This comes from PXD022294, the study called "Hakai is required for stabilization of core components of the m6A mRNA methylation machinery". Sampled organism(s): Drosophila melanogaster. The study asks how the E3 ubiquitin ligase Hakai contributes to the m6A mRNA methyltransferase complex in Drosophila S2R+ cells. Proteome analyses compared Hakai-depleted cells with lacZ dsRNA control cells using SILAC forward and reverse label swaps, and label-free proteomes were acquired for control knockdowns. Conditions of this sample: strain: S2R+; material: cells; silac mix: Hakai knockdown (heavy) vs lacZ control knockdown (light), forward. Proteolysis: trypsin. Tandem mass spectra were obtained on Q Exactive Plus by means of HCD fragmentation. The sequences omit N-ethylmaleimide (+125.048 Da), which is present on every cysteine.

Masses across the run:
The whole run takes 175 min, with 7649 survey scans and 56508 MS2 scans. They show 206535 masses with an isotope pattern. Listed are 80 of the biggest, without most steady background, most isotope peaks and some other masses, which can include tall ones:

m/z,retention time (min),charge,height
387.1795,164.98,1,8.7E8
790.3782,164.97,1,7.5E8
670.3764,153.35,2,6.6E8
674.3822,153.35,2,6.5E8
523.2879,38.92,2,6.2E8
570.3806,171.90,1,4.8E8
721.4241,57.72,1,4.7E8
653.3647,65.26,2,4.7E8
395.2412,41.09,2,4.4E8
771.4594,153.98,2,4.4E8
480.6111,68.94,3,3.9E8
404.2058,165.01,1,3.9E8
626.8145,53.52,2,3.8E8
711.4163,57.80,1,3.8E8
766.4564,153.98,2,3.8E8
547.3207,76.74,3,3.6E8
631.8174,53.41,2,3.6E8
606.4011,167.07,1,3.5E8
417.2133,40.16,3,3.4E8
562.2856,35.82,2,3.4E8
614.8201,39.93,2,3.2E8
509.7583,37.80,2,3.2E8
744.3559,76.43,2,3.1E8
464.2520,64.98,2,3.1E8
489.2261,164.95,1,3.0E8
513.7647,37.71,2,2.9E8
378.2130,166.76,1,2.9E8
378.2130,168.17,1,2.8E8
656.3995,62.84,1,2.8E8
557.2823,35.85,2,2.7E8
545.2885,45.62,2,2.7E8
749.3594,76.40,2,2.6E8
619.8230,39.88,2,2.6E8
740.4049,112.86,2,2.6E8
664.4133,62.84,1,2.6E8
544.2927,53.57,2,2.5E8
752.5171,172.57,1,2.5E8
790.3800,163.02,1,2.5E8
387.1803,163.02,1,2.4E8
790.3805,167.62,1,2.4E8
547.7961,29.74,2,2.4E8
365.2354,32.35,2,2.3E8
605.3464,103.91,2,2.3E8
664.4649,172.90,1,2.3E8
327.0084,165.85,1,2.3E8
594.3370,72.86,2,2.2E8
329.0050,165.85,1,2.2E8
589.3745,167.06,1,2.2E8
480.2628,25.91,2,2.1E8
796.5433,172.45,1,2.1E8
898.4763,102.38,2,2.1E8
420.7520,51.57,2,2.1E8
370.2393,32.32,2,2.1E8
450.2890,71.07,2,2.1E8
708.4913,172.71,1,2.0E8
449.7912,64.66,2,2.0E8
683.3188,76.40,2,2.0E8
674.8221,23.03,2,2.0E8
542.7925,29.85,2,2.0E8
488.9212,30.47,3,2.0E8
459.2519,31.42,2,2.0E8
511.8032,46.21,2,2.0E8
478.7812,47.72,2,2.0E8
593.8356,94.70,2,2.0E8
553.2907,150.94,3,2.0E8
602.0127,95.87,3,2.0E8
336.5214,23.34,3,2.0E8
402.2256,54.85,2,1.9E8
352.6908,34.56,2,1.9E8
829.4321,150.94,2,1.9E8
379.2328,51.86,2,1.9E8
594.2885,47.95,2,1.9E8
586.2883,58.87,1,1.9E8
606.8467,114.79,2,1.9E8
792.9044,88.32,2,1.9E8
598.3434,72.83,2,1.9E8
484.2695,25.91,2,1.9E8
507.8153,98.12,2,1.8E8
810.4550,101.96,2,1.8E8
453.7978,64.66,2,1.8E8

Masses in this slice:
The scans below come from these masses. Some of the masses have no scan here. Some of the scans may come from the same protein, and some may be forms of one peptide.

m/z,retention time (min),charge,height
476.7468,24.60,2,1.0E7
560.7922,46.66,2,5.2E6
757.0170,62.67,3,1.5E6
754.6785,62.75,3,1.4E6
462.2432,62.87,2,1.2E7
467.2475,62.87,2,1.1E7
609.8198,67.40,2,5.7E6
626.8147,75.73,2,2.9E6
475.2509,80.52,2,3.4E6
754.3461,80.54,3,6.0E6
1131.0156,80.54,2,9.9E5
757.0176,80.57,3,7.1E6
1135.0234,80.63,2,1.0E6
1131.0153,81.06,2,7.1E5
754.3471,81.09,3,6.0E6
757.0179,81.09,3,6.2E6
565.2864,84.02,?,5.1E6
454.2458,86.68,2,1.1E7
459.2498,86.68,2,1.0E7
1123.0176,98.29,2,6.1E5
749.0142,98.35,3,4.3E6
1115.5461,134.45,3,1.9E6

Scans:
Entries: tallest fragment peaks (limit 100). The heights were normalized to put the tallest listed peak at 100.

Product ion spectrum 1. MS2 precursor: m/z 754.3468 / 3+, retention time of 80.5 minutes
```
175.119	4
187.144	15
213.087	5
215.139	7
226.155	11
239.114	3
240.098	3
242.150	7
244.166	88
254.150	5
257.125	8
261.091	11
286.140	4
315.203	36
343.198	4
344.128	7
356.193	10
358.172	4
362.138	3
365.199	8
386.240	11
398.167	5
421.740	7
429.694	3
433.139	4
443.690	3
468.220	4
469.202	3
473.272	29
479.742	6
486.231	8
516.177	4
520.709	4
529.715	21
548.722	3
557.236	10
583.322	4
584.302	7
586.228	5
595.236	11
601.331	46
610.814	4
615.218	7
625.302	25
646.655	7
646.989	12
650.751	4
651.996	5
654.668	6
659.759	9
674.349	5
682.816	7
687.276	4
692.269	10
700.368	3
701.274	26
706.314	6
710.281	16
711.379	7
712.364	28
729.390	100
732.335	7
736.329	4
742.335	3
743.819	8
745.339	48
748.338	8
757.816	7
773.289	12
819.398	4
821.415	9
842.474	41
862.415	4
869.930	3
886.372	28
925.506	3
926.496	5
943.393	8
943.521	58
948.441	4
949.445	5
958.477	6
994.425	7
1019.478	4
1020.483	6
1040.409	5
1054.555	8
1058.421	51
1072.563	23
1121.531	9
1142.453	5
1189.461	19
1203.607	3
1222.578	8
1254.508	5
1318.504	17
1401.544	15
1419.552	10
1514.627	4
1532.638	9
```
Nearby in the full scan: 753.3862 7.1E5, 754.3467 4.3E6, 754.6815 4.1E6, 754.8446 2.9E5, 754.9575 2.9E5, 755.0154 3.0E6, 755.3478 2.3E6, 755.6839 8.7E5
Matched peaks:
| m/z | ion |
|---|---|
| 244.17 | y2 +PK |
| 315.20 | y3 +A |
| 386.24 | y4 +A |
| 473.27 | y5 +S |
| 601.33 | y6 +Q |
| 729.39 | y7 +Q |
| 365.20 | y7^2+ |
| 842.47 | y8 +I |
| 421.74 | y8^2+ |
| 943.52 | y9 +T |
| 1072.56 | y10 +E |
| 1203.61 | y11 +M |
| 615.22 | b6 |
| 773.29 | b8 +SA |
| 886.37 | b9 +L |
| 443.69 | b9^2+ |
| 943.39 | b10 +G |
| 1058.42 | b11 +D |
| 529.72 | b11^2+ |
| 1189.46 | b12 +M |
| 595.24 | b12^2+ |
| 1318.50 | b13 +E |
| 659.76 | b13^2+ |
| 1419.55 | b14 +T |
| 710.28 | b14^2+ |
| 1532.64 | b15 +I |
| 226.16 | y2-H2O |
| 583.32 | y6-H2O |
| 584.30 | y6-NH3 |
| 711.38 | y7-H2O |
| 712.36 | y7-NH3 |
| 356.19 | y7-H2O^2+ |
| 925.51 | y9-H2O |
| 926.50 | y9-NH3 |
| 1054.56 | y10-H2O |
| 994.43 | b11-CH4SO |
| 1040.41 | b11-H2O |
| 520.71 | b11-H2O^2+ |
| 586.23 | b12-H2O^2+ |
| 1254.51 | b13-CH4SO |
| 650.75 | b13-H2O^2+ |
| 1401.54 | b14-H2O |
| 701.27 | b14-H2O^2+ |
| 1514.63 | b15-H2O |
| 757.82 | b15-H2O^2+ |
| 748.34 | parent-H2O^3+ |
| 187.14 | internal-TI-CO |
| 215.14 | internal-TI |
| 242.15 | internal-IQ |
| 257.13 | internal-QQ |
| 261.09 | internal-ME |
| 286.14 | internal-LGD |
| 343.20 | internal-TIQ |
| 344.13 | internal-MET-H2O |
| 358.17 | internal-QSAA |
| 362.14 | internal-MET |
| 433.14 | internal-GDME |
Plausible peptides:
* GSDM[+15.9949]AHSALGDMETIQQSAAPK [confident]
Protein: ADP-ribosylation factor GTPase activating protein 3, isoform H (ArfGAP3, A8JNX0)

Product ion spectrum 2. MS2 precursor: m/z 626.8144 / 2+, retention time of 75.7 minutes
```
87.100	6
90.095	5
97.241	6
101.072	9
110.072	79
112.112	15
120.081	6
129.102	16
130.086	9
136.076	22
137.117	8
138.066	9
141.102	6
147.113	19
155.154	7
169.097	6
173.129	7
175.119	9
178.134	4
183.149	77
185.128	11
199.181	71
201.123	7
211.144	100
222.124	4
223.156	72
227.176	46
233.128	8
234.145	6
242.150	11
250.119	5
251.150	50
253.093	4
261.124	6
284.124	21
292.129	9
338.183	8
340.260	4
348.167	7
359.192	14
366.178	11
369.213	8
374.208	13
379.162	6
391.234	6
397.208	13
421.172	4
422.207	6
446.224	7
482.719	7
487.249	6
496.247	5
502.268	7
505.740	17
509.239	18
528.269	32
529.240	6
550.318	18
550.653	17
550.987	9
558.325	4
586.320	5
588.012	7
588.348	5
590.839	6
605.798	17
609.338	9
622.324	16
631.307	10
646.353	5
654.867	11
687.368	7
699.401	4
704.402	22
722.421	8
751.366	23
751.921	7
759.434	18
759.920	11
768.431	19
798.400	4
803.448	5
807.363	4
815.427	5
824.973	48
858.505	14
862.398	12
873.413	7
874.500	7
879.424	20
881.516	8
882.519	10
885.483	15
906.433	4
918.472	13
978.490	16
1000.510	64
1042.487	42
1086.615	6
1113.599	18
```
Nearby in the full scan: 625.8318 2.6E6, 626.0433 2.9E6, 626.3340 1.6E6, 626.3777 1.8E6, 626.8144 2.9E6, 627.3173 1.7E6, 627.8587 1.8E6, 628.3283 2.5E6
Matched peaks:
| m/z | ion |
|---|---|
| 147.11 | y1 +K |
| 422.21 | y3 +M[+15.9949]Q |
| 509.24 | y4 +S |
| 622.32 | y5 +L |
| 751.37 | y6 +E |
| 879.42 | y7 +Q |
| 1042.49 | y8 +Y |
| 211.14 | b2 +[+26.0157]-LA |
| 374.21 | b3 +Y |
| 502.27 | b4 +Q |
| 631.31 | b5 +E |
| 129.10 | y1-H2O |
| 130.09 | y1-NH3 |
| 558.33 | y5-CH4SO |
| 687.37 | y6-CH4SO |
| 815.43 | y7-CH4SO |
| 862.40 | y7-NH3 |
| 978.49 | y8-CH4SO |
| 112.11 | a1 |
| 183.15 | a2 |
| 421.17 | internal-YQE |
| 101.07 | imm Q |
| 136.08 | imm Y |
Plausible peptides:
* [+26.0157]-LAYQELSM[+15.9949]QK [probable]
Protein: ADP-ribosylation factor GTPase activating protein 3, isoform H (ArfGAP3, A8JNX0)

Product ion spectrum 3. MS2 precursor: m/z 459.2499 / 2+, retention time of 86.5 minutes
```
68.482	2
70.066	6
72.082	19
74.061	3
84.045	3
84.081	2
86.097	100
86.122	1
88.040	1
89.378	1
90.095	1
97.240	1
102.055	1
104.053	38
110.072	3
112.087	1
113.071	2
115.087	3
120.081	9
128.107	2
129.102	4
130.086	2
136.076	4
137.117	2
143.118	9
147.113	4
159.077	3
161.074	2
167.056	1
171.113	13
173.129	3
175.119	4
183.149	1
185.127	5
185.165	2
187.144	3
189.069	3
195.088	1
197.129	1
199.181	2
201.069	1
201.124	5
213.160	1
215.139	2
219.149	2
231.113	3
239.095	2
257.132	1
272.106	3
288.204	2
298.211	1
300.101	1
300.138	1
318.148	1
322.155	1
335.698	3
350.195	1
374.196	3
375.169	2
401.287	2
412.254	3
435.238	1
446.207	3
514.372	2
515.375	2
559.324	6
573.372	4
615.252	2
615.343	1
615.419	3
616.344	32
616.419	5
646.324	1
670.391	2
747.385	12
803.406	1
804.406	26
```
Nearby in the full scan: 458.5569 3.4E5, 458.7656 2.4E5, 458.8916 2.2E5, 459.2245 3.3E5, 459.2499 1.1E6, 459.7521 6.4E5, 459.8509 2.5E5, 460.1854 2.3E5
Matched peaks:
| m/z | ion |
|---|---|
| 185.13 | y1 +R[+10.0083] |
| 298.21 | y2 +L |
| 412.25 | y3 +N |
| 559.32 | y4 +F |
| 616.34 | y5 +G |
| 747.39 | y6 +M |
| 374.20 | y6^2+ |
| 804.41 | y7 +G |
| 171.11 | b2 +LG |
| 143.12 | a2 |
| 161.07 | internal-GM-CO |
| 189.07 | internal-GM |
| 86.10 | imm L/I |
| 104.05 | imm M |
| 120.08 | imm F |
Plausible peptides:
* LGMGFNLR[+10.0083] [confident]
Protein: ADP-ribosylation factor GTPase activating protein 3, isoform H (ArfGAP3, A8JNX0)

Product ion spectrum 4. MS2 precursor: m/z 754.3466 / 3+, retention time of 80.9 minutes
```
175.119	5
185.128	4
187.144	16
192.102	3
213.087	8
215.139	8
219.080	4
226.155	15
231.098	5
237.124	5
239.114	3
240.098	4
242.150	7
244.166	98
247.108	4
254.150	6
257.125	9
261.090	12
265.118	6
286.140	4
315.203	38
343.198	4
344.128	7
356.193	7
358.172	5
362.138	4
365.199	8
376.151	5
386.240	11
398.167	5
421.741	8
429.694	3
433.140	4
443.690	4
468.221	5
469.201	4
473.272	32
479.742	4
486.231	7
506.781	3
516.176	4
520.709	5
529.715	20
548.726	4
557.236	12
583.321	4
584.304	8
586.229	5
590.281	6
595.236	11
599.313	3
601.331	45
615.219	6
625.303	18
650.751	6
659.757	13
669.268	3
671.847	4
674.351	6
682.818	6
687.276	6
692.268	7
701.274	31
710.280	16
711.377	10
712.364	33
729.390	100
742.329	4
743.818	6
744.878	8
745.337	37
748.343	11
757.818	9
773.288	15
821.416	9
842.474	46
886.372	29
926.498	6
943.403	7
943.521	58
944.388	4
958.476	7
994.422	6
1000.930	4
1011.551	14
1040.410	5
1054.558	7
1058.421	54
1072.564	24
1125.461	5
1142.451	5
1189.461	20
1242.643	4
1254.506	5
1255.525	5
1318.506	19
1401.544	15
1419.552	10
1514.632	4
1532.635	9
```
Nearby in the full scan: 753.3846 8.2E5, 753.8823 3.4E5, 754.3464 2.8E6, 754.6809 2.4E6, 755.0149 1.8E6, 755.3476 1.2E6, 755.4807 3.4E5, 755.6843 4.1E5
The same precursor as scan 1 and at about the same time. Shared peaks include that scan's y5, y6, y7, y7^2+, y8, y8^2+, y9 and y10.
Matched peaks:
| m/z | ion |
|---|---|
| 244.17 | y2 +PK |
| 315.20 | y3 +A |
| 386.24 | y4 +A |
| 473.27 | y5 +S |
| 601.33 | y6 +Q |
| 729.39 | y7 +Q |
| 365.20 | y7^2+ |
| 842.47 | y8 +I |
| 421.74 | y8^2+ |
| 943.52 | y9 +T |
| 1072.56 | y10 +E |
| 744.88 | y14^2+ |
| 615.22 | b6 |
| 773.29 | b8 +SA |
| 886.37 | b9 +L |
| 443.69 | b9^2+ |
| 943.40 | b10 +G |
| 1058.42 | b11 +D |
| 529.72 | b11^2+ |
| 1189.46 | b12 +M |
| 595.24 | b12^2+ |
| 1318.51 | b13 +E |
| 659.76 | b13^2+ |
| 1419.55 | b14 +T |
| 710.28 | b14^2+ |
| 1532.64 | b15 +I |
| 226.16 | y2-H2O |
| 583.32 | y6-H2O |
| 584.30 | y6-NH3 |
| 711.38 | y7-H2O |
| 712.36 | y7-NH3 |
| 356.19 | y7-H2O^2+ |
| 926.50 | y9-NH3 |
| 1054.56 | y10-H2O |
| 994.42 | b11-CH4SO |
| 1040.41 | b11-H2O |
| 520.71 | b11-H2O^2+ |
| 1125.46 | b12-CH4SO |
| 586.23 | b12-H2O^2+ |
| 1254.51 | b13-CH4SO |
| 650.75 | b13-H2O^2+ |
| 1401.54 | b14-H2O |
| 701.27 | b14-H2O^2+ |
| 1514.63 | b15-H2O |
| 757.82 | b15-H2O^2+ |
| 1000.93 | b20-NH3^2+ |
| 748.34 | parent-H2O^3+ |
| 185.13 | internal-AL |
| 187.14 | internal-TI-CO |
| 213.09 | internal-ET-H2O |
| 215.14 | internal-TI |
| 219.08 | internal-M[+15.9949]A |
| 231.10 | internal-ET |
| 242.15 | internal-IQ |
| 257.13 | internal-QQ |
| 261.09 | internal-ME |
| 286.14 | internal-LGD |
| 343.20 | internal-TIQ |
| 344.13 | internal-MET-H2O |
| 358.17 | internal-QSAA |
| 362.14 | internal-MET |
| 433.14 | internal-GDME |
Plausible peptides:
* GSDM[+15.9949]AHSALGDMETIQQSAAPK [confident]
Protein: ADP-ribosylation factor GTPase activating protein 3, isoform H (ArfGAP3, A8JNX0)

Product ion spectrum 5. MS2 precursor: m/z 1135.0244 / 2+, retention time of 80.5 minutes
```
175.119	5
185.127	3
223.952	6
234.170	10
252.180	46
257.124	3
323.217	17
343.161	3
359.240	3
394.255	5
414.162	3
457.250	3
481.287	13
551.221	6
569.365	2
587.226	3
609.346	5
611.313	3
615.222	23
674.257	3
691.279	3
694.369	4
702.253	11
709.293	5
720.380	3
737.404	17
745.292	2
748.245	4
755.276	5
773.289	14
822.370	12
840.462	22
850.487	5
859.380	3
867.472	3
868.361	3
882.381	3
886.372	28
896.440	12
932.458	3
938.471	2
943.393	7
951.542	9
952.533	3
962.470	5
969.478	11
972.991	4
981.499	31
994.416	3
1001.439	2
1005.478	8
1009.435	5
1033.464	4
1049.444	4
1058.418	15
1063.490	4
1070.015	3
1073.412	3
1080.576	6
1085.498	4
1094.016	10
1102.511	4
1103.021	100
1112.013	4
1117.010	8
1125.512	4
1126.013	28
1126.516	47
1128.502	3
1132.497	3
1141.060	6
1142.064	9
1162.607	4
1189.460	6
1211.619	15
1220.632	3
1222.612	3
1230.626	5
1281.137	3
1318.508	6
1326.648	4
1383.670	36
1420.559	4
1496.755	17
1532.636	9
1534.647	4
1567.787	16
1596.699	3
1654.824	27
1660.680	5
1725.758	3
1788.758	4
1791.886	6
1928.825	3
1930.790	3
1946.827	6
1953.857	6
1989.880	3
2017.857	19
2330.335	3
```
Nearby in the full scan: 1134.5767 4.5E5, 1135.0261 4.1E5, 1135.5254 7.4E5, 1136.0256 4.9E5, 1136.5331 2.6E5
Relative to scan 1, the neutral mass is about 8.02 Da heavier. Shared peaks include scan 1's b6, b8, b9, b10, b11, b12, b13 and b15. Shifted by that mass: that scan's y2 to 252.18, y3 to 323.22, y4 to 394.26, y5 to 481.29, y6 to 609.35.
Matched peaks:
| m/z | ion |
|---|---|
| 252.18 | y2 +PK[+8.0142] |
| 323.22 | y3 +A |
| 394.26 | y4 +A |
| 481.29 | y5 +S |
| 609.35 | y6 +Q |
| 737.40 | y7 +Q |
| 850.49 | y8 +I |
| 951.54 | y9 +T |
| 1080.58 | y10 +E |
| 1211.62 | y11 +M |
| 1326.65 | y12 +D |
| 1383.67 | y13 +G |
| 1496.76 | y14 +L |
| 1567.79 | y15 +A |
| 1654.82 | y16 +S |
| 1791.89 | y17 +H |
| 896.44 | y17^2+ |
| 1005.48 | y19^2+ +M[+15.9949]A |
| 615.22 | b6 |
| 702.25 | b7 +S |
| 773.29 | b8 +A |
| 886.37 | b9 +L |
| 943.39 | b10 +G |
| 1058.42 | b11 +D |
| 1189.46 | b12 +M |
| 1318.51 | b13 +E |
| 1532.64 | b15 +TI |
| 1660.68 | b16 +Q |
| 1788.76 | b17 +Q |
| 1946.83 | b19 +SA |
| 2017.86 | b20 +A |
| 1009.44 | b20^2+ |
| 234.17 | y2-H2O |
| 720.38 | y7-NH3 |
| 414.16 | b5-CH4SO |
| 551.22 | b6-CH4SO |
| 709.29 | b8-CH4SO |
| 755.28 | b8-H2O |
| 822.37 | b9-CH4SO |
| 868.36 | b9-H2O |
| 1596.70 | b16-CH4SO |
| 1928.83 | b19-H2O |
| 1953.86 | b20-CH4SO |
| 1049.44 | b21-NH3^2+ |
| 587.23 | a6 |
| 674.26 | a7 |
| 745.29 | a8 |
| 1103.02 | parent-CH4SO^2+ |
| 1126.01 | parent-H2O^2+ |
| 1126.52 | parent-NH3^2+ |
| 185.13 | internal-AL |
| 257.12 | internal-QQ |
Plausible peptides:
* GSDM[+15.9949]AHSALGDMETIQQSAAPK[+8.0142] [confident]
Protein: ADP-ribosylation factor GTPase activating protein 3, isoform H (ArfGAP3, A8JNX0)

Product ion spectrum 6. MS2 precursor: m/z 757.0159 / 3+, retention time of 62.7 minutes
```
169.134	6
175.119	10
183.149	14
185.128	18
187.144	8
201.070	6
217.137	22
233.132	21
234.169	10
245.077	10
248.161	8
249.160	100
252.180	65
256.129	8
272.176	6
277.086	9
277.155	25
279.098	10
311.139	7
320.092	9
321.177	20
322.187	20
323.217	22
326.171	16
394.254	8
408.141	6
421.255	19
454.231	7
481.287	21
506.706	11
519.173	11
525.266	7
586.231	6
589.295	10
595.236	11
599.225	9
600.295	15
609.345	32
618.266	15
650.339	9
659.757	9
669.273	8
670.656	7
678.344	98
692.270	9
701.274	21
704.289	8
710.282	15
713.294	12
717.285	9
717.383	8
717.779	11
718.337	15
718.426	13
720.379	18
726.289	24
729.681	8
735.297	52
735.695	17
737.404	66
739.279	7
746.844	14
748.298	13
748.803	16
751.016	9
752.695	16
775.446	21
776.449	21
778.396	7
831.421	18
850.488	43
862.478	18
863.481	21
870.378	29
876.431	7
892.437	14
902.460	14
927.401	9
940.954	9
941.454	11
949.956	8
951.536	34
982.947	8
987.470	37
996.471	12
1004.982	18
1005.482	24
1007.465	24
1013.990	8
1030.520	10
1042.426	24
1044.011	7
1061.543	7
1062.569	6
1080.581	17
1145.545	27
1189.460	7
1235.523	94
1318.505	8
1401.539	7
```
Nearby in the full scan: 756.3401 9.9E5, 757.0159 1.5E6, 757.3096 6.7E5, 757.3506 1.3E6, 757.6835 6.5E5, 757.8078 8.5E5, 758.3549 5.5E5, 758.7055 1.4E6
Same neutral mass as scan 5, in a different charge state, but 18 min earlier. A modification may sit on another residue here, which would move the fragments between the two sites. The peaks in common include that scan's y4, y5, y6, y7, y8, y9, y10 and y19^2+.
Matched peaks:
| m/z | ion |
|---|---|
| 252.18 | y2 +PK[+8.0142] |
| 323.22 | y3 +A |
| 394.25 | y4 +A |
| 481.29 | y5 +S |
| 609.35 | y6 +Q |
| 737.40 | y7 +Q |
| 850.49 | y8 +I |
| 951.54 | y9 +T |
| 1080.58 | y10 +E |
| 1005.48 | y19^2+ |
| 670.66 | y19^3+ |
| 599.23 | b6 |
| 870.38 | b9 +SAL |
| 927.40 | b10 +G |
| 1042.43 | b11 +D |
| 1189.46 | b12 +M[+15.9949] |
| 595.24 | b12^2+ |
| 1318.51 | b13 +E |
| 659.76 | b13^2+ |
| 710.28 | b14^2+ +T |
| 234.17 | y2-H2O |
| 720.38 | y7-NH3 |
| 1062.57 | y10-H2O |
| 996.47 | y19-H2O^2+ |
| 739.28 | b8-H2O |
| 586.23 | b12-H2O^2+ |
| 1401.54 | b14-H2O |
| 701.27 | b14-H2O^2+ |
| 751.02 | parent-H2O^3+ |
| 320.09 | internal-GDM[+15.9949] |
Plausible peptides:
* GSDMAHSALGDM[+15.9949]ETIQQSAAPK[+8.0142] [confident]
Protein: ADP-ribosylation factor GTPase activating protein 3, isoform H (ArfGAP3, A8JNX0)

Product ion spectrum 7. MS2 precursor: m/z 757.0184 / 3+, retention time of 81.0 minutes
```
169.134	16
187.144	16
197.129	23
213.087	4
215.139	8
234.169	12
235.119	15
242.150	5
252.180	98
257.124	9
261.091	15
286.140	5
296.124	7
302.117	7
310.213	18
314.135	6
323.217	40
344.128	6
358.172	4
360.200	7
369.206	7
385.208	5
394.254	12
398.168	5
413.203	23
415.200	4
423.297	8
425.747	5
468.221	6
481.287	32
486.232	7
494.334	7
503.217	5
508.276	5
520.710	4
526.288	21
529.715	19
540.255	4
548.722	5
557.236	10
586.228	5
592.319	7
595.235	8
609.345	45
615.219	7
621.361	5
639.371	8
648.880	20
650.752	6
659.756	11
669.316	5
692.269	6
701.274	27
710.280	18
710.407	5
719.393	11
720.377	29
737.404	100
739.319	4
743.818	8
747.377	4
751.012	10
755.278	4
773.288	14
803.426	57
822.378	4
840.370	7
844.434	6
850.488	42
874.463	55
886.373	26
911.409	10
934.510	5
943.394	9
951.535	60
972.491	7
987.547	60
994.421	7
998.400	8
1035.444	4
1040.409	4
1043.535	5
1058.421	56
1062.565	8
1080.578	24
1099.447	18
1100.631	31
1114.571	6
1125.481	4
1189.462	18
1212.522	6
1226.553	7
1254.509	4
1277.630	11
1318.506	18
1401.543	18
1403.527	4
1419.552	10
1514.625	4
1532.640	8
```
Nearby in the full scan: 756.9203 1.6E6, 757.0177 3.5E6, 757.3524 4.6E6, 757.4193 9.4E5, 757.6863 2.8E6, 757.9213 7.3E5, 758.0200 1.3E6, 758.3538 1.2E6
Same neutral mass as scan 5, at another charge. The peaks in common include that scan's y3, y4, y5, y6, y7, y8, y9 and y10.
Matched peaks:
| m/z | ion |
|---|---|
| 252.18 | y2 +PK[+8.0142] |
| 323.22 | y3 +A |
| 394.25 | y4 +A |
| 481.29 | y5 +S |
| 609.35 | y6 +Q |
| 737.40 | y7 +Q |
| 369.21 | y7^2+ |
| 850.49 | y8 +I |
| 425.75 | y8^2+ |
| 951.54 | y9 +T |
| 1080.58 | y10 +E |
| 615.22 | b6 |
| 773.29 | b8 +SA |
| 886.37 | b9 +L |
| 943.39 | b10 +G |
| 1058.42 | b11 +D |
| 529.72 | b11^2+ |
| 1189.46 | b12 +M |
| 595.24 | b12^2+ |
| 1318.51 | b13 +E |
| 659.76 | b13^2+ |
| 1419.55 | b14 +T |
| 710.28 | b14^2+ |
| 1532.64 | b15 +I |
| 234.17 | y2-H2O |
| 592.32 | y6-NH3 |
| 719.39 | y7-H2O |
| 720.38 | y7-NH3 |
| 360.20 | y7-H2O^2+ |
| 934.51 | y9-NH3 |
| 1062.57 | y10-H2O |
| 755.28 | b8-H2O |
| 822.38 | b9-CH4SO |
| 994.42 | b11-CH4SO |
| 1040.41 | b11-H2O |
| 520.71 | b11-H2O^2+ |
| 586.23 | b12-H2O^2+ |
| 1254.51 | b13-CH4SO |
| 650.75 | b13-H2O^2+ |
| 1401.54 | b14-H2O |
| 701.27 | b14-H2O^2+ |
| 1514.63 | b15-H2O |
| 751.01 | parent-H2O^3+ |
| 187.14 | internal-TI-CO |
| 197.13 | internal-TI-H2O |
| 215.14 | internal-TI |
| 242.15 | internal-IQ |
| 257.12 | internal-QQ |
| 261.09 | internal-ME |
| 286.14 | internal-LGD |
| 358.17 | internal-QSAA |
Plausible peptides:
* GSDM[+15.9949]AHSALGDMETIQQSAAPK[+8.0142] [confident]
Protein: ADP-ribosylation factor GTPase activating protein 3, isoform H (ArfGAP3, A8JNX0)

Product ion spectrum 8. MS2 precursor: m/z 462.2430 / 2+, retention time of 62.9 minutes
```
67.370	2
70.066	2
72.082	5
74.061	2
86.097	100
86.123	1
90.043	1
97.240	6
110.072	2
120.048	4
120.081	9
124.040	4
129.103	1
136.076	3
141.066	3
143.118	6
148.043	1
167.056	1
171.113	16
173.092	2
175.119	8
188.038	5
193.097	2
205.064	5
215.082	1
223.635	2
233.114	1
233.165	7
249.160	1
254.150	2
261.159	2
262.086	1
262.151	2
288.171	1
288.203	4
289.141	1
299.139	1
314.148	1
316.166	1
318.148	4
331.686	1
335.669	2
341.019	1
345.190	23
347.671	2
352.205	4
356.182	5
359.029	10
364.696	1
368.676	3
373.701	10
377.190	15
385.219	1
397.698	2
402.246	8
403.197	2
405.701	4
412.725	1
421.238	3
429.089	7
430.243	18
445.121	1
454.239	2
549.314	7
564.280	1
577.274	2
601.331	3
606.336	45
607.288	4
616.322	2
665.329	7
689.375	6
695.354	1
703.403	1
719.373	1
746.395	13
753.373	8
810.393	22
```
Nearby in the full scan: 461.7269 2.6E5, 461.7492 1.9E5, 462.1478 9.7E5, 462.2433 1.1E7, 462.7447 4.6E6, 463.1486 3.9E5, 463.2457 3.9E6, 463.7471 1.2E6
Against scan 3, this peptide measures about 5.99 Da heavier. Shared peaks include that scan's b2. Moved by the same mass, divided by the ion's charge: scan 3's y6 to 753.37, y6^2+ to 377.19, y7 to 810.39.
Matched peaks:
| m/z | ion |
|---|---|
| 175.12 | y1 +R |
| 288.20 | y2 +L |
| 402.25 | y3 +N |
| 549.31 | y4 +F |
| 606.34 | y5 +G |
| 753.37 | y6 +M[+15.9949] |
| 377.19 | y6^2+ |
| 810.39 | y7 +G |
| 405.70 | y7^2+ |
| 171.11 | b2 +LG |
| 318.15 | b3 +M[+15.9949] |
| 385.22 | y3-NH3 |
| 689.38 | y6-CH4SO |
| 345.19 | y6-CH4SO^2+ |
| 368.68 | y6-NH3^2+ |
| 746.40 | y7-CH4SO |
| 373.70 | y7-CH4SO^2+ |
| 254.15 | b3-CH4SO |
| 143.12 | a2 |
| 430.24 | parent-CH4SO^2+ |
| 205.06 | internal-GM[+15.9949] |
| 262.09 | internal-GM[+15.9949]G |
| 86.10 | imm L/I |
| 120.08 | imm F |
Plausible peptides:
* LGM[+15.9949]GFNLR [confident]
Protein: ADP-ribosylation factor GTPase activating protein 3, isoform H (ArfGAP3, A8JNX0)

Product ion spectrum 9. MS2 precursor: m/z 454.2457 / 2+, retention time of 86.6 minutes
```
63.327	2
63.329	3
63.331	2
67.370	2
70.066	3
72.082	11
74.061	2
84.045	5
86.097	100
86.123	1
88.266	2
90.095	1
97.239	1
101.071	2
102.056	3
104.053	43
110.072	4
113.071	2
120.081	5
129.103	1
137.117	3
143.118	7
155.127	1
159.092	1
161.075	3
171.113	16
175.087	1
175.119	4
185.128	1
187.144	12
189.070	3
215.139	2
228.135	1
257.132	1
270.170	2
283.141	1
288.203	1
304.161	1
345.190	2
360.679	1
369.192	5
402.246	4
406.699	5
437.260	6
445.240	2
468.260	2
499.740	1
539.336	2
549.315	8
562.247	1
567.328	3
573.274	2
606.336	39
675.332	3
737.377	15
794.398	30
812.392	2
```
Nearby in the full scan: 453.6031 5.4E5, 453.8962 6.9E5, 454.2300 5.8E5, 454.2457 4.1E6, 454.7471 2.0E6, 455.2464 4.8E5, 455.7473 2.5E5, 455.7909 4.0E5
Relative to scan 3, this peptide measures about 10.01 Da lighter. Shared peaks include scan 3's b2. Moved by the same mass: that scan's y1 to 175.12, y2 to 288.20, y3 to 402.25, y4 to 549.32, y5 to 606.34.
Matched peaks:
| m/z | ion |
|---|---|
| 175.12 | y1 +R |
| 288.20 | y2 +L |
| 402.25 | y3 +N |
| 549.32 | y4 +F |
| 606.34 | y5 +G |
| 737.38 | y6 +M |
| 369.19 | y6^2+ |
| 794.40 | y7 +G |
| 171.11 | b2 +LG |
| 360.68 | y6-NH3^2+ |
| 143.12 | a2 |
| 445.24 | parent-H2O^2+ |
| 161.08 | internal-GM-CO |
| 189.07 | internal-GM |
| 228.14 | internal-NL |
| 86.10 | imm L/I |
| 104.05 | imm M |
| 120.08 | imm F |
Plausible peptides:
* LGMGFNLR [confident]
Protein: ADP-ribosylation factor GTPase activating protein 3, isoform H (ArfGAP3, A8JNX0)

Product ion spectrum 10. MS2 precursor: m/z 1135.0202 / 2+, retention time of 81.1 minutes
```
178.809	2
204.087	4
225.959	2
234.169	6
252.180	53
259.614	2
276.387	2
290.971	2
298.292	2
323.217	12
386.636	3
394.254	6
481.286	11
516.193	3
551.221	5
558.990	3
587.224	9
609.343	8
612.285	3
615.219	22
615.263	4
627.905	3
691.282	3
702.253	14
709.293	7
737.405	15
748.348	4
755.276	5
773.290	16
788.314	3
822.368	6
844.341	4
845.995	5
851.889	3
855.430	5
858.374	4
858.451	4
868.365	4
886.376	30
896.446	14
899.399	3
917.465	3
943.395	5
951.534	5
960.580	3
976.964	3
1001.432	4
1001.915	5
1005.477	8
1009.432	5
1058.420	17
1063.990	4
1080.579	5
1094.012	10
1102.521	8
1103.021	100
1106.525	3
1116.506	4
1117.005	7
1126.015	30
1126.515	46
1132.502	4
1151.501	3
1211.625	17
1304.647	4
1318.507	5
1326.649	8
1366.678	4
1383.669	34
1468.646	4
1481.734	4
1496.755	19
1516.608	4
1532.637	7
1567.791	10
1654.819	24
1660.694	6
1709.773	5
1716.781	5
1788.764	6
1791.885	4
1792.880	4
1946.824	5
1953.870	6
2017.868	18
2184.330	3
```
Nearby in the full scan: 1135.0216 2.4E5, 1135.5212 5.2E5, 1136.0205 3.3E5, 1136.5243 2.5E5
Same neutral mass as scan 6, in a different charge state, but 18 min later. A modification may sit on another residue here, which would move the fragments between the two sites. The peaks in common include that scan's y3, y4, y5, y6, y7, y9, y10 and y19^2+.
Matched peaks:
| m/z | ion |
|---|---|
| 252.18 | y2 +PK[+8.0142] |
| 323.22 | y3 +A |
| 394.25 | y4 +A |
| 481.29 | y5 +S |
| 609.34 | y6 +Q |
| 737.41 | y7 +Q |
| 951.53 | y9 +TI |
| 1080.58 | y10 +E |
| 1211.63 | y11 +M |
| 1326.65 | y12 +D |
| 1383.67 | y13 +G |
| 1496.76 | y14 +L |
| 1567.79 | y15 +A |
| 1654.82 | y16 +S |
| 1791.89 | y17 +H |
| 896.45 | y17^2+ |
| 1005.48 | y19^2+ +M[+15.9949]A |
| 615.22 | b6 |
| 702.25 | b7 +S |
| 773.29 | b8 +A |
| 886.38 | b9 +L |
| 943.40 | b10 +G |
| 1058.42 | b11 +D |
| 1318.51 | b13 +ME |
| 1532.64 | b15 +TI |
| 1660.69 | b16 +Q |
| 1788.76 | b17 +Q |
| 1946.82 | b19 +SA |
| 2017.87 | b20 +A |
| 1009.43 | b20^2+ |
| 234.17 | y2-H2O |
| 551.22 | b6-CH4SO |
| 709.29 | b8-CH4SO |
| 755.28 | b8-H2O |
| 868.37 | b9-H2O |
| 1468.65 | b15-CH4SO |
| 1953.87 | b20-CH4SO |
| 587.22 | a6 |
| 858.37 | a9 |
| 1103.02 | parent-CH4SO^2+ |
| 1126.02 | parent-H2O^2+ |
| 1126.52 | parent-NH3^2+ |
| 1792.88 | y17 isotope |
Plausible peptides:
* GSDM[+15.9949]AHSALGDMETIQQSAAPK[+8.0142] [confident]
Protein: ADP-ribosylation factor GTPase activating protein 3, isoform H (ArfGAP3, A8JNX0)

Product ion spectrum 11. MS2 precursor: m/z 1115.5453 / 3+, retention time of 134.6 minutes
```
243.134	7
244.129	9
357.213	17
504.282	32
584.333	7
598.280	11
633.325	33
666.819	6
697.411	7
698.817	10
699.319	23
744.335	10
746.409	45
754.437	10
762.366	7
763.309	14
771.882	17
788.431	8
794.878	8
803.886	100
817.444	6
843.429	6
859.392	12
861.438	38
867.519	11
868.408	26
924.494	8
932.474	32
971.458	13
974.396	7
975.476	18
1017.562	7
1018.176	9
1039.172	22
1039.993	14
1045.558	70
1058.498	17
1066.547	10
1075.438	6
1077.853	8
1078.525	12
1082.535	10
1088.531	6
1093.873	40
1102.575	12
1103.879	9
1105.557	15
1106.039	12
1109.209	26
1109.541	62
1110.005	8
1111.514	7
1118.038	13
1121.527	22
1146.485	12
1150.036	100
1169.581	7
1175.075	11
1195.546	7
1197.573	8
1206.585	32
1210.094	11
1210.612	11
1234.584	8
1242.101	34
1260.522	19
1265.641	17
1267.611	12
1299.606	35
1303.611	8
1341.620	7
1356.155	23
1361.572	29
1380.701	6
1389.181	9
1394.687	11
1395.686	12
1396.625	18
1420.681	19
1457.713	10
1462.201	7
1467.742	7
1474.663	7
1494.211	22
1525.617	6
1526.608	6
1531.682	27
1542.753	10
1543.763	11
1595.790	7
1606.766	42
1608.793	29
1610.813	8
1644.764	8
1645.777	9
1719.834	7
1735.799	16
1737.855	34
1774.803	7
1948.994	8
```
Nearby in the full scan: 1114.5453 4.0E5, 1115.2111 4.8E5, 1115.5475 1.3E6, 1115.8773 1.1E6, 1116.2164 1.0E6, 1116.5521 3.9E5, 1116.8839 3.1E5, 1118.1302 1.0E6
Matched peaks:
| m/z | ion |
|---|---|
| 744.34 | y6 |
| 971.46 | y8 +NI |
| 1058.50 | y9 +S |
| 1195.55 | y10 +H |
| 598.28 | y10^2+ |
| 1396.63 | y13 +GGS |
| 698.82 | y13^2+ |
| 1606.77 | y15 +PI |
| 803.89 | y15^2+ |
| 1735.80 | y16 +E |
| 868.41 | y16^2+ |
| 975.48 | y18^2+ +TI |
| 1039.99 | y19^2+ +E |
| 1121.53 | y20^2+ +Y |
| 1150.04 | y21^2+ +G |
| 1206.59 | y22^2+ +L |
| 1242.10 | y23^2+ +A |
| 1299.61 | y24^2+ +D |
| 1356.16 | y25^2+ +L |
| 1420.68 | y26^2+ +E |
| 1494.21 | y27^2+ +F |
| 1039.17 | y28^3+ +K |
| 357.21 | b3 +LDK |
| 504.28 | b4 +F |
| 633.33 | b5 +E |
| 746.41 | b6 +L |
| 861.44 | b7 +D |
| 932.47 | b8 +A |
| 1045.56 | b9 +L |
| 1102.58 | b10 +G |
| 1265.64 | b11 +Y |
| 1394.69 | b12 +E |
| 1737.86 | b15 +TIE |
| 666.82 | y13-CH4SO^2+ |
| 771.88 | y15-CH4SO^2+ |
| 794.88 | y15-H2O^2+ |
| 1118.04 | y21-CH4SO^2+ |
| 1197.57 | y22-H2O^2+ |
| 1210.09 | y23-CH4SO^2+ |
| 1267.61 | y24-CH4SO^2+ |
| 1462.20 | y27-CH4SO^2+ |
| 244.13 | b4-NH3^2+ |
| 843.43 | b7-H2O |
| 1719.83 | b15-H2O |
| 1017.56 | a9 |
| 1093.87 | parent-CH4SO^3+ |
| 1109.21 | parent-H2O^3+ |
| 1109.54 | parent-NH3^3+ |
| 243.13 | internal-EL |
| 699.32 | y13^2+ isotope |
| 1395.69 | b12 isotope |
Plausible peptides:
* LDKFELDALGYETIEPIGGSHSNITSM[+15.9949]FSR at M+1 [confident]
Protein: ADP-ribosylation factor GTPase activating protein 3, isoform H (ArfGAP3, A8JNX0)

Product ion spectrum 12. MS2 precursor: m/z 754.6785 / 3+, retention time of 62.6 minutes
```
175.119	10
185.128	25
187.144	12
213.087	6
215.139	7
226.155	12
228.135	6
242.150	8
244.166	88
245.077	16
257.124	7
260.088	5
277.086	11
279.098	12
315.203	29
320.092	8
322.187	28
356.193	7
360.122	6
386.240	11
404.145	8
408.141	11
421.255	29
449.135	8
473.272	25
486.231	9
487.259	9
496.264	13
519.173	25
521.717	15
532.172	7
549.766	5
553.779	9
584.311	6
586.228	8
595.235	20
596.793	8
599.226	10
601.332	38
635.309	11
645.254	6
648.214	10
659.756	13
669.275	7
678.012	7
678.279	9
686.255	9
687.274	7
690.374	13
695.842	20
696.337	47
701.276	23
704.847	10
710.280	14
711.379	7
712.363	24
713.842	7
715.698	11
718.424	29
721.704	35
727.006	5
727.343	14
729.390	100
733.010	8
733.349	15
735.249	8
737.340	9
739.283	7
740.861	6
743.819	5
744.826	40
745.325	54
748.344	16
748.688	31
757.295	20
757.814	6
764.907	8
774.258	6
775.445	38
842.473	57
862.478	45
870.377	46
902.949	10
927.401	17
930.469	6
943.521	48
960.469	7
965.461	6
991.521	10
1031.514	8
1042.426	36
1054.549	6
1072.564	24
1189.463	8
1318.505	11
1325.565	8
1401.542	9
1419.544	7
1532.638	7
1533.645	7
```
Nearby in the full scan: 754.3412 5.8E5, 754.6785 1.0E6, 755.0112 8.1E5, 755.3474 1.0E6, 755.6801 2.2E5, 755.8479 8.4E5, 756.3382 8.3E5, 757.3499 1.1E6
Matched peaks:
| m/z | ion |
|---|---|
| 244.17 | y2 +PK |
| 315.20 | y3 +A |
| 386.24 | y4 +A |
| 473.27 | y5 +S |
| 601.33 | y6 +Q |
| 729.39 | y7 +Q |
| 842.47 | y8 +I |
| 943.52 | y9 +T |
| 1072.56 | y10 +E |
| 260.09 | b3 +GSD |
| 599.23 | b6 +MAH |
| 686.26 | b7 +S |
| 757.30 | b8 +A |
| 870.38 | b9 +L |
| 927.40 | b10 +G |
| 1042.43 | b11 +D |
| 521.72 | b11^2+ |
| 1189.46 | b12 +M[+15.9949] |
| 595.24 | b12^2+ |
| 1318.51 | b13 +E |
| 659.76 | b13^2+ |
| 1419.54 | b14 +T |
| 710.28 | b14^2+ |
| 1532.64 | b15 +I |
| 226.16 | y2-H2O |
| 228.14 | y5-H2O^2+ |
| 711.38 | y7-H2O |
| 712.36 | y7-NH3 |
| 356.19 | y7-H2O^2+ |
| 1054.55 | y10-H2O |
| 739.28 | b8-H2O |
| 586.23 | b12-H2O^2+ |
| 1401.54 | b14-H2O |
| 701.28 | b14-H2O^2+ |
| 757.81 | b15-H2O^2+ |
| 733.01 | parent-CH4SO^3+ |
| 748.34 | parent-H2O^3+ |
| 185.13 | internal-AL |
| 187.14 | internal-TI-CO |
| 215.14 | internal-TI |
| 242.15 | internal-IQ |
| 257.12 | internal-QQ |
| 277.09 | internal-M[+15.9949]E |
| 320.09 | internal-GDM[+15.9949] |
| 449.14 | internal-GDM[+15.9949]E |
| 733.35 | parent-CH4SO^3+ isotope |
| 1533.65 | b15 isotope |
Plausible peptides:
* GSDMAHSALGDM[+15.9949]ETIQQSAAPK at M+1 [confident]
Protein: ADP-ribosylation factor GTPase activating protein 3, isoform H (ArfGAP3, A8JNX0)

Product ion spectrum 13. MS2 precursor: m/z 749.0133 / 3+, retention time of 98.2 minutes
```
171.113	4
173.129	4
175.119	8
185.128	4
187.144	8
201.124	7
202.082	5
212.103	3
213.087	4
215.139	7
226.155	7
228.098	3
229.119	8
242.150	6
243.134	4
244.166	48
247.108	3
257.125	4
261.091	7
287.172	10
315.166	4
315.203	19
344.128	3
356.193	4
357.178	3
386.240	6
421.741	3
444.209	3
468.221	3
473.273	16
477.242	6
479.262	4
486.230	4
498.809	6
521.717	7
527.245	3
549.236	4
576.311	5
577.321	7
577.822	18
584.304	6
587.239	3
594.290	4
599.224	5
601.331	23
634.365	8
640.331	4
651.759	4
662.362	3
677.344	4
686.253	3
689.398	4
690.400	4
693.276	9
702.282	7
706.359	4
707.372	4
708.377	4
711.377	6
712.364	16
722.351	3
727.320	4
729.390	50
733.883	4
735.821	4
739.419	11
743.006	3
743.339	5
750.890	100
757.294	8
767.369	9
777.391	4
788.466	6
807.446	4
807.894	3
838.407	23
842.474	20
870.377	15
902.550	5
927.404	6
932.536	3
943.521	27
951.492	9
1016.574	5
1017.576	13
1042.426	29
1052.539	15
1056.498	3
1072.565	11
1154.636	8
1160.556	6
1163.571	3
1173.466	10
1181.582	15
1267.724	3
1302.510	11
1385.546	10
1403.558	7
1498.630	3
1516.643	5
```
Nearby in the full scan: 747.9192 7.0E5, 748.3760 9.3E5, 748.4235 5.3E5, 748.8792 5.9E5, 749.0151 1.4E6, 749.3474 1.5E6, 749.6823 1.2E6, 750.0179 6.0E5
Relative to scan 4, this peptide measures about 16.00 Da lighter. Recurring here: scan 4's y4, y5, y6, y7, y8, y8^2+, y9 and y10. Moved by the same mass: scan 4's b6 to 599.22, b8 to 757.29, b9 to 870.38, b10 to 927.40, b11 to 1042.43.
Matched peaks:
| m/z | ion |
|---|---|
| 244.17 | y2 +PK |
| 315.20 | y3 +A |
| 386.24 | y4 +A |
| 473.27 | y5 +S |
| 601.33 | y6 +Q |
| 729.39 | y7 +Q |
| 842.47 | y8 +I |
| 421.74 | y8^2+ |
| 943.52 | y9 +T |
| 1072.57 | y10 +E |
| 599.22 | b6 |
| 686.25 | b7 +S |
| 757.29 | b8 +A |
| 870.38 | b9 +L |
| 927.40 | b10 +G |
| 1042.43 | b11 +D |
| 521.72 | b11^2+ |
| 1173.47 | b12 +M |
| 587.24 | b12^2+ |
| 1302.51 | b13 +E |
| 651.76 | b13^2+ |
| 1403.56 | b14 +T |
| 702.28 | b14^2+ |
| 1516.64 | b15 +I |
| 226.16 | y2-H2O |
| 584.30 | y6-NH3 |
| 711.38 | y7-H2O |
| 712.36 | y7-NH3 |
| 356.19 | y7-H2O^2+ |
| 1385.55 | b14-H2O |
| 693.28 | b14-H2O^2+ |
| 1498.63 | b15-H2O |
| 743.01 | parent-H2O^3+ |
| 743.34 | parent-NH3^3+ |
| 171.11 | internal-LG |
| 185.13 | internal-AL |
| 187.14 | internal-TI-CO |
| 215.14 | internal-TI |
| 242.15 | internal-IQ |
| 257.13 | internal-QQ |
| 261.09 | internal-ME |
| 357.18 | internal-ALGD |
Plausible peptides:
* GSDMAHSALGDMETIQQSAAPK [confident]
Protein: ADP-ribosylation factor GTPase activating protein 3, isoform H (ArfGAP3, A8JNX0)

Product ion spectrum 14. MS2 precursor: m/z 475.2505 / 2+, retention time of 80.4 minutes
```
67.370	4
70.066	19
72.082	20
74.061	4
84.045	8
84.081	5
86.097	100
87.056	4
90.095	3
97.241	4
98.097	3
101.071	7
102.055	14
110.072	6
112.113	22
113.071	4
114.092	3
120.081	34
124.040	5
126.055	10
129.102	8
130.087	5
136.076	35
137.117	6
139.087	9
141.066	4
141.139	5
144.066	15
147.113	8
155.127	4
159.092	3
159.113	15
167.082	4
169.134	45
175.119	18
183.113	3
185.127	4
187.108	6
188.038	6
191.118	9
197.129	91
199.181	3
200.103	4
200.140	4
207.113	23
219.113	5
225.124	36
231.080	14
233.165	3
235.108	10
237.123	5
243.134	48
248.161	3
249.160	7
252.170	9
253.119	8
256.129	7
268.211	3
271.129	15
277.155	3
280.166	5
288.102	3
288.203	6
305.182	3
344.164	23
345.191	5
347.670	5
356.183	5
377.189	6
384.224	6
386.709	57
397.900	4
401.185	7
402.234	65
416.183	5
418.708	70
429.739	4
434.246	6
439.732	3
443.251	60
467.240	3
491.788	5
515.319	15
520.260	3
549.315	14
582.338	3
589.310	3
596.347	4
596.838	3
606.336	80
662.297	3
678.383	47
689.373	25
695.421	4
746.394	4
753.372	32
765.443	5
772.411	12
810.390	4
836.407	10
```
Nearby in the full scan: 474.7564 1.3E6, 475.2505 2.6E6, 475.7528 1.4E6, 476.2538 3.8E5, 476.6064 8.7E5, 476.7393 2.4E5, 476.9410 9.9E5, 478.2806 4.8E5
Against scan 8, this peptide measures about 26.01 Da heavier. The peaks in common include that scan's y1, y2, y4, y5, y6, y6^2+ and y7. Shifted by that mass: that scan's b2 to 197.13, b3 to 344.16.
Matched peaks:
| m/z | ion |
|---|---|
| 175.12 | y1 +R |
| 288.20 | y2 +L |
| 549.32 | y4 +FN |
| 606.34 | y5 +G |
| 753.37 | y6 +M[+15.9949] |
| 377.19 | y6^2+ |
| 810.39 | y7 +G |
| 197.13 | b2 +[+26.0157]-LG |
| 344.16 | b3 +M[+15.9949] |
| 401.19 | b4 +G |
| 662.30 | b6 +FN |
| 589.31 | y5-NH3 |
| 689.37 | y6-CH4SO |
| 345.19 | y6-CH4SO^2+ |
| 746.39 | y7-CH4SO |
| 280.17 | b3-CH4SO |
| 112.11 | a1 |
| 169.13 | a2 |
| 443.25 | parent-CH4SO^2+ |
| 86.10 | imm L/I |
| 87.06 | imm N |
| 120.08 | imm F |
Plausible peptides:
* [+26.0157]-LGM[+15.9949]GFNLR [likely]
Protein: ADP-ribosylation factor GTPase activating protein 3, isoform H (ArfGAP3, A8JNX0), if the peptide is right

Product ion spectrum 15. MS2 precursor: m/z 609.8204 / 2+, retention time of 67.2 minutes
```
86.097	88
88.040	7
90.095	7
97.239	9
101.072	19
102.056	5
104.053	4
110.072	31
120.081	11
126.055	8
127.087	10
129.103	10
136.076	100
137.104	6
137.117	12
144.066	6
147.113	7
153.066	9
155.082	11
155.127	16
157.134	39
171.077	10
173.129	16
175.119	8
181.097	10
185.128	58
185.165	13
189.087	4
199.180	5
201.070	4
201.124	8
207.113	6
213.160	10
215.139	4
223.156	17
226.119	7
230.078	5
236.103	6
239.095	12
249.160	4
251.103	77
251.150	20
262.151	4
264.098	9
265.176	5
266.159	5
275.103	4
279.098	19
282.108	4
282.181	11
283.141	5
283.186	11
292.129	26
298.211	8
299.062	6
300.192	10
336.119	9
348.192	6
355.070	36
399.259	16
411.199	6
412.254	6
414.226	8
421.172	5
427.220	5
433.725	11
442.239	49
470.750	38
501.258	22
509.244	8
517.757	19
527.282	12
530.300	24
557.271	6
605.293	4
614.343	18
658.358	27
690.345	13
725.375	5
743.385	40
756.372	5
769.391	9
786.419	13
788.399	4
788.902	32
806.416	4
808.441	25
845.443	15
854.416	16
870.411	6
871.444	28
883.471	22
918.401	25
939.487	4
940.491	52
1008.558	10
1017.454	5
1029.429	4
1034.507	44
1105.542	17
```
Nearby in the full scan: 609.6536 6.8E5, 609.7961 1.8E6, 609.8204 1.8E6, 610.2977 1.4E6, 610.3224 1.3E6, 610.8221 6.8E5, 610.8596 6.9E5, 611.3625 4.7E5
Matched peaks:
| m/z | ion |
|---|---|
| 155.13 | y1 +K[+8.0142] |
| 283.19 | y2 +Q |
| 414.23 | y3 +M |
| 501.26 | y4 +S |
| 614.34 | y5 +L |
| 743.39 | y6 +E |
| 871.44 | y7 +Q |
| 1034.51 | y8 +Y |
| 517.76 | y8^2+ |
| 1105.54 | y9 +A |
| 185.13 | b2 +LA |
| 348.19 | b3 +Y |
| 605.29 | b5 +QE |
| 137.12 | y1-H2O |
| 265.18 | y2-H2O |
| 266.16 | y2-NH3 |
| 725.38 | y6-H2O |
| 854.42 | y7-NH3 |
| 427.22 | y7-H2O^2+ |
| 509.24 | y8-NH3^2+ |
| 157.13 | a2 |
| 421.17 | internal-YQE |
| 86.10 | imm L/I |
| 101.07 | imm Q |
| 102.06 | imm E |
| 104.05 | imm M |
| 136.08 | imm Y |
Plausible peptides:
* LAYQELSMQK[+8.0142] [confident]
Protein: ADP-ribosylation factor GTPase activating protein 3, isoform H (ArfGAP3, A8JNX0)

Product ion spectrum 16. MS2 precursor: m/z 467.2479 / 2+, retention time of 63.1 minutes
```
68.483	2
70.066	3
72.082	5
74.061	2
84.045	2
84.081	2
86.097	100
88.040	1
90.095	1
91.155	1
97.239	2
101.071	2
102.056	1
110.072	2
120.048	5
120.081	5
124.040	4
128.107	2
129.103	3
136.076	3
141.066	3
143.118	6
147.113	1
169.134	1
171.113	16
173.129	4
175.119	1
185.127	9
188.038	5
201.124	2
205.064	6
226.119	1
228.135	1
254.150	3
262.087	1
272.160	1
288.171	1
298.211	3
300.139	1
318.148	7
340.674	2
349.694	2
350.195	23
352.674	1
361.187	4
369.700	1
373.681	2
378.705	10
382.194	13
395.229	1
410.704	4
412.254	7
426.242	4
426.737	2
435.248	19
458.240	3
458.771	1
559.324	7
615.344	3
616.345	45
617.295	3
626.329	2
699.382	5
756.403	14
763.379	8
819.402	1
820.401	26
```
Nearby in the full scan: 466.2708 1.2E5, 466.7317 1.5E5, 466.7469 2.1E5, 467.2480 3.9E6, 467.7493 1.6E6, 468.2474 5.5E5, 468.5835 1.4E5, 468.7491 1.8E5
Against scan 8, this peptide measures about 10.01 Da heavier. The peaks in common include scan 8's b2 and b3. Shifted by that mass: that scan's y1 to 185.13, y2 to 298.21, y3 to 412.25, y4 to 559.32, y5 to 616.35.
Matched peaks:
| m/z | ion |
|---|---|
| 185.13 | y1 +R[+10.0083] |
| 298.21 | y2 +L |
| 412.25 | y3 +N |
| 559.32 | y4 +F |
| 616.35 | y5 +G |
| 763.38 | y6 +M[+15.9949] |
| 382.19 | y6^2+ |
| 820.40 | y7 +G |
| 410.70 | y7^2+ |
| 171.11 | b2 +LG |
| 318.15 | b3 +M[+15.9949] |
| 395.23 | y3-NH3 |
| 699.38 | y6-CH4SO |
| 350.20 | y6-CH4SO^2+ |
| 373.68 | y6-NH3^2+ |
| 756.40 | y7-CH4SO |
| 378.71 | y7-CH4SO^2+ |
| 254.15 | b3-CH4SO |
| 300.14 | b3-H2O |
| 143.12 | a2 |
| 435.25 | parent-CH4SO^2+ |
| 458.24 | parent-H2O^2+ |
| 205.06 | internal-GM[+15.9949] |
| 228.14 | internal-NL |
| 262.09 | internal-GM[+15.9949]G |
| 86.10 | imm L/I |
| 120.08 | imm F |
Plausible peptides:
* LGM[+15.9949]GFNLR[+10.0083] [confident]
Protein: ADP-ribosylation factor GTPase activating protein 3, isoform H (ArfGAP3, A8JNX0)

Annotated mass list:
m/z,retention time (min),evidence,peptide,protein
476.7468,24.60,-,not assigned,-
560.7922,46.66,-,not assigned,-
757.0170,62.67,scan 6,GSDMAHSALGDM[+15.9949]ETIQQSAAPK[+8.0142],ArfGAP3
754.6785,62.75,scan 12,GSDMAHSALGDM[+15.9949]ETIQQSAAPK at M+1,ArfGAP3
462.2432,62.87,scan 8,LGM[+15.9949]GFNLR,ArfGAP3
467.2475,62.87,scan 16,LGM[+15.9949]GFNLR[+10.0083],ArfGAP3
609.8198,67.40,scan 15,LAYQELSMQK[+8.0142],ArfGAP3
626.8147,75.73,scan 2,[+26.0157]-LAYQELSM[+15.9949]QK,ArfGAP3
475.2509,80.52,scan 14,[+26.0157]-LGM[+15.9949]GFNLR (uncertain),"ArfGAP3, if the peptide is right"
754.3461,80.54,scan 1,GSDM[+15.9949]AHSALGDMETIQQSAAPK,ArfGAP3
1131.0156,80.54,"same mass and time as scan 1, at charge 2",GSDM[+15.9949]AHSALGDMETIQQSAAPK,ArfGAP3
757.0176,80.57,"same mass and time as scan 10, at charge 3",GSDM[+15.9949]AHSALGDMETIQQSAAPK[+8.0142],ArfGAP3
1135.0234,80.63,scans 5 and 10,GSDM[+15.9949]AHSALGDMETIQQSAAPK[+8.0142],ArfGAP3
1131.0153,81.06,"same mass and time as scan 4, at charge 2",GSDM[+15.9949]AHSALGDMETIQQSAAPK,ArfGAP3
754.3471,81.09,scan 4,GSDM[+15.9949]AHSALGDMETIQQSAAPK,ArfGAP3
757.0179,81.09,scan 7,GSDM[+15.9949]AHSALGDMETIQQSAAPK[+8.0142],ArfGAP3
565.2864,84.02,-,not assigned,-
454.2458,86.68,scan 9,LGMGFNLR,ArfGAP3
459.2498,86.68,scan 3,LGMGFNLR[+10.0083],ArfGAP3
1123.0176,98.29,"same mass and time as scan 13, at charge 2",GSDMAHSALGDMETIQQSAAPK,ArfGAP3
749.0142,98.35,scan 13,GSDMAHSALGDMETIQQSAAPK,ArfGAP3
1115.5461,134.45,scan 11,LDKFELDALGYETIEPIGGSHSNITSM[+15.9949]FSR at M+1,ArfGAP3

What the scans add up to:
- Scans 1, 2, 3, 4, 5, 6, 7, 8, 9, 10, 11, 12, 13, 15 and 16: 4 peptides of ADP-ribosylation factor GTPase activating protein 3, isoform H (ArfGAP3, A8JNX0). These scans cover residues 282-291, 312-341 and 385-414 of its 553 residues. Scan 14 may belong here too.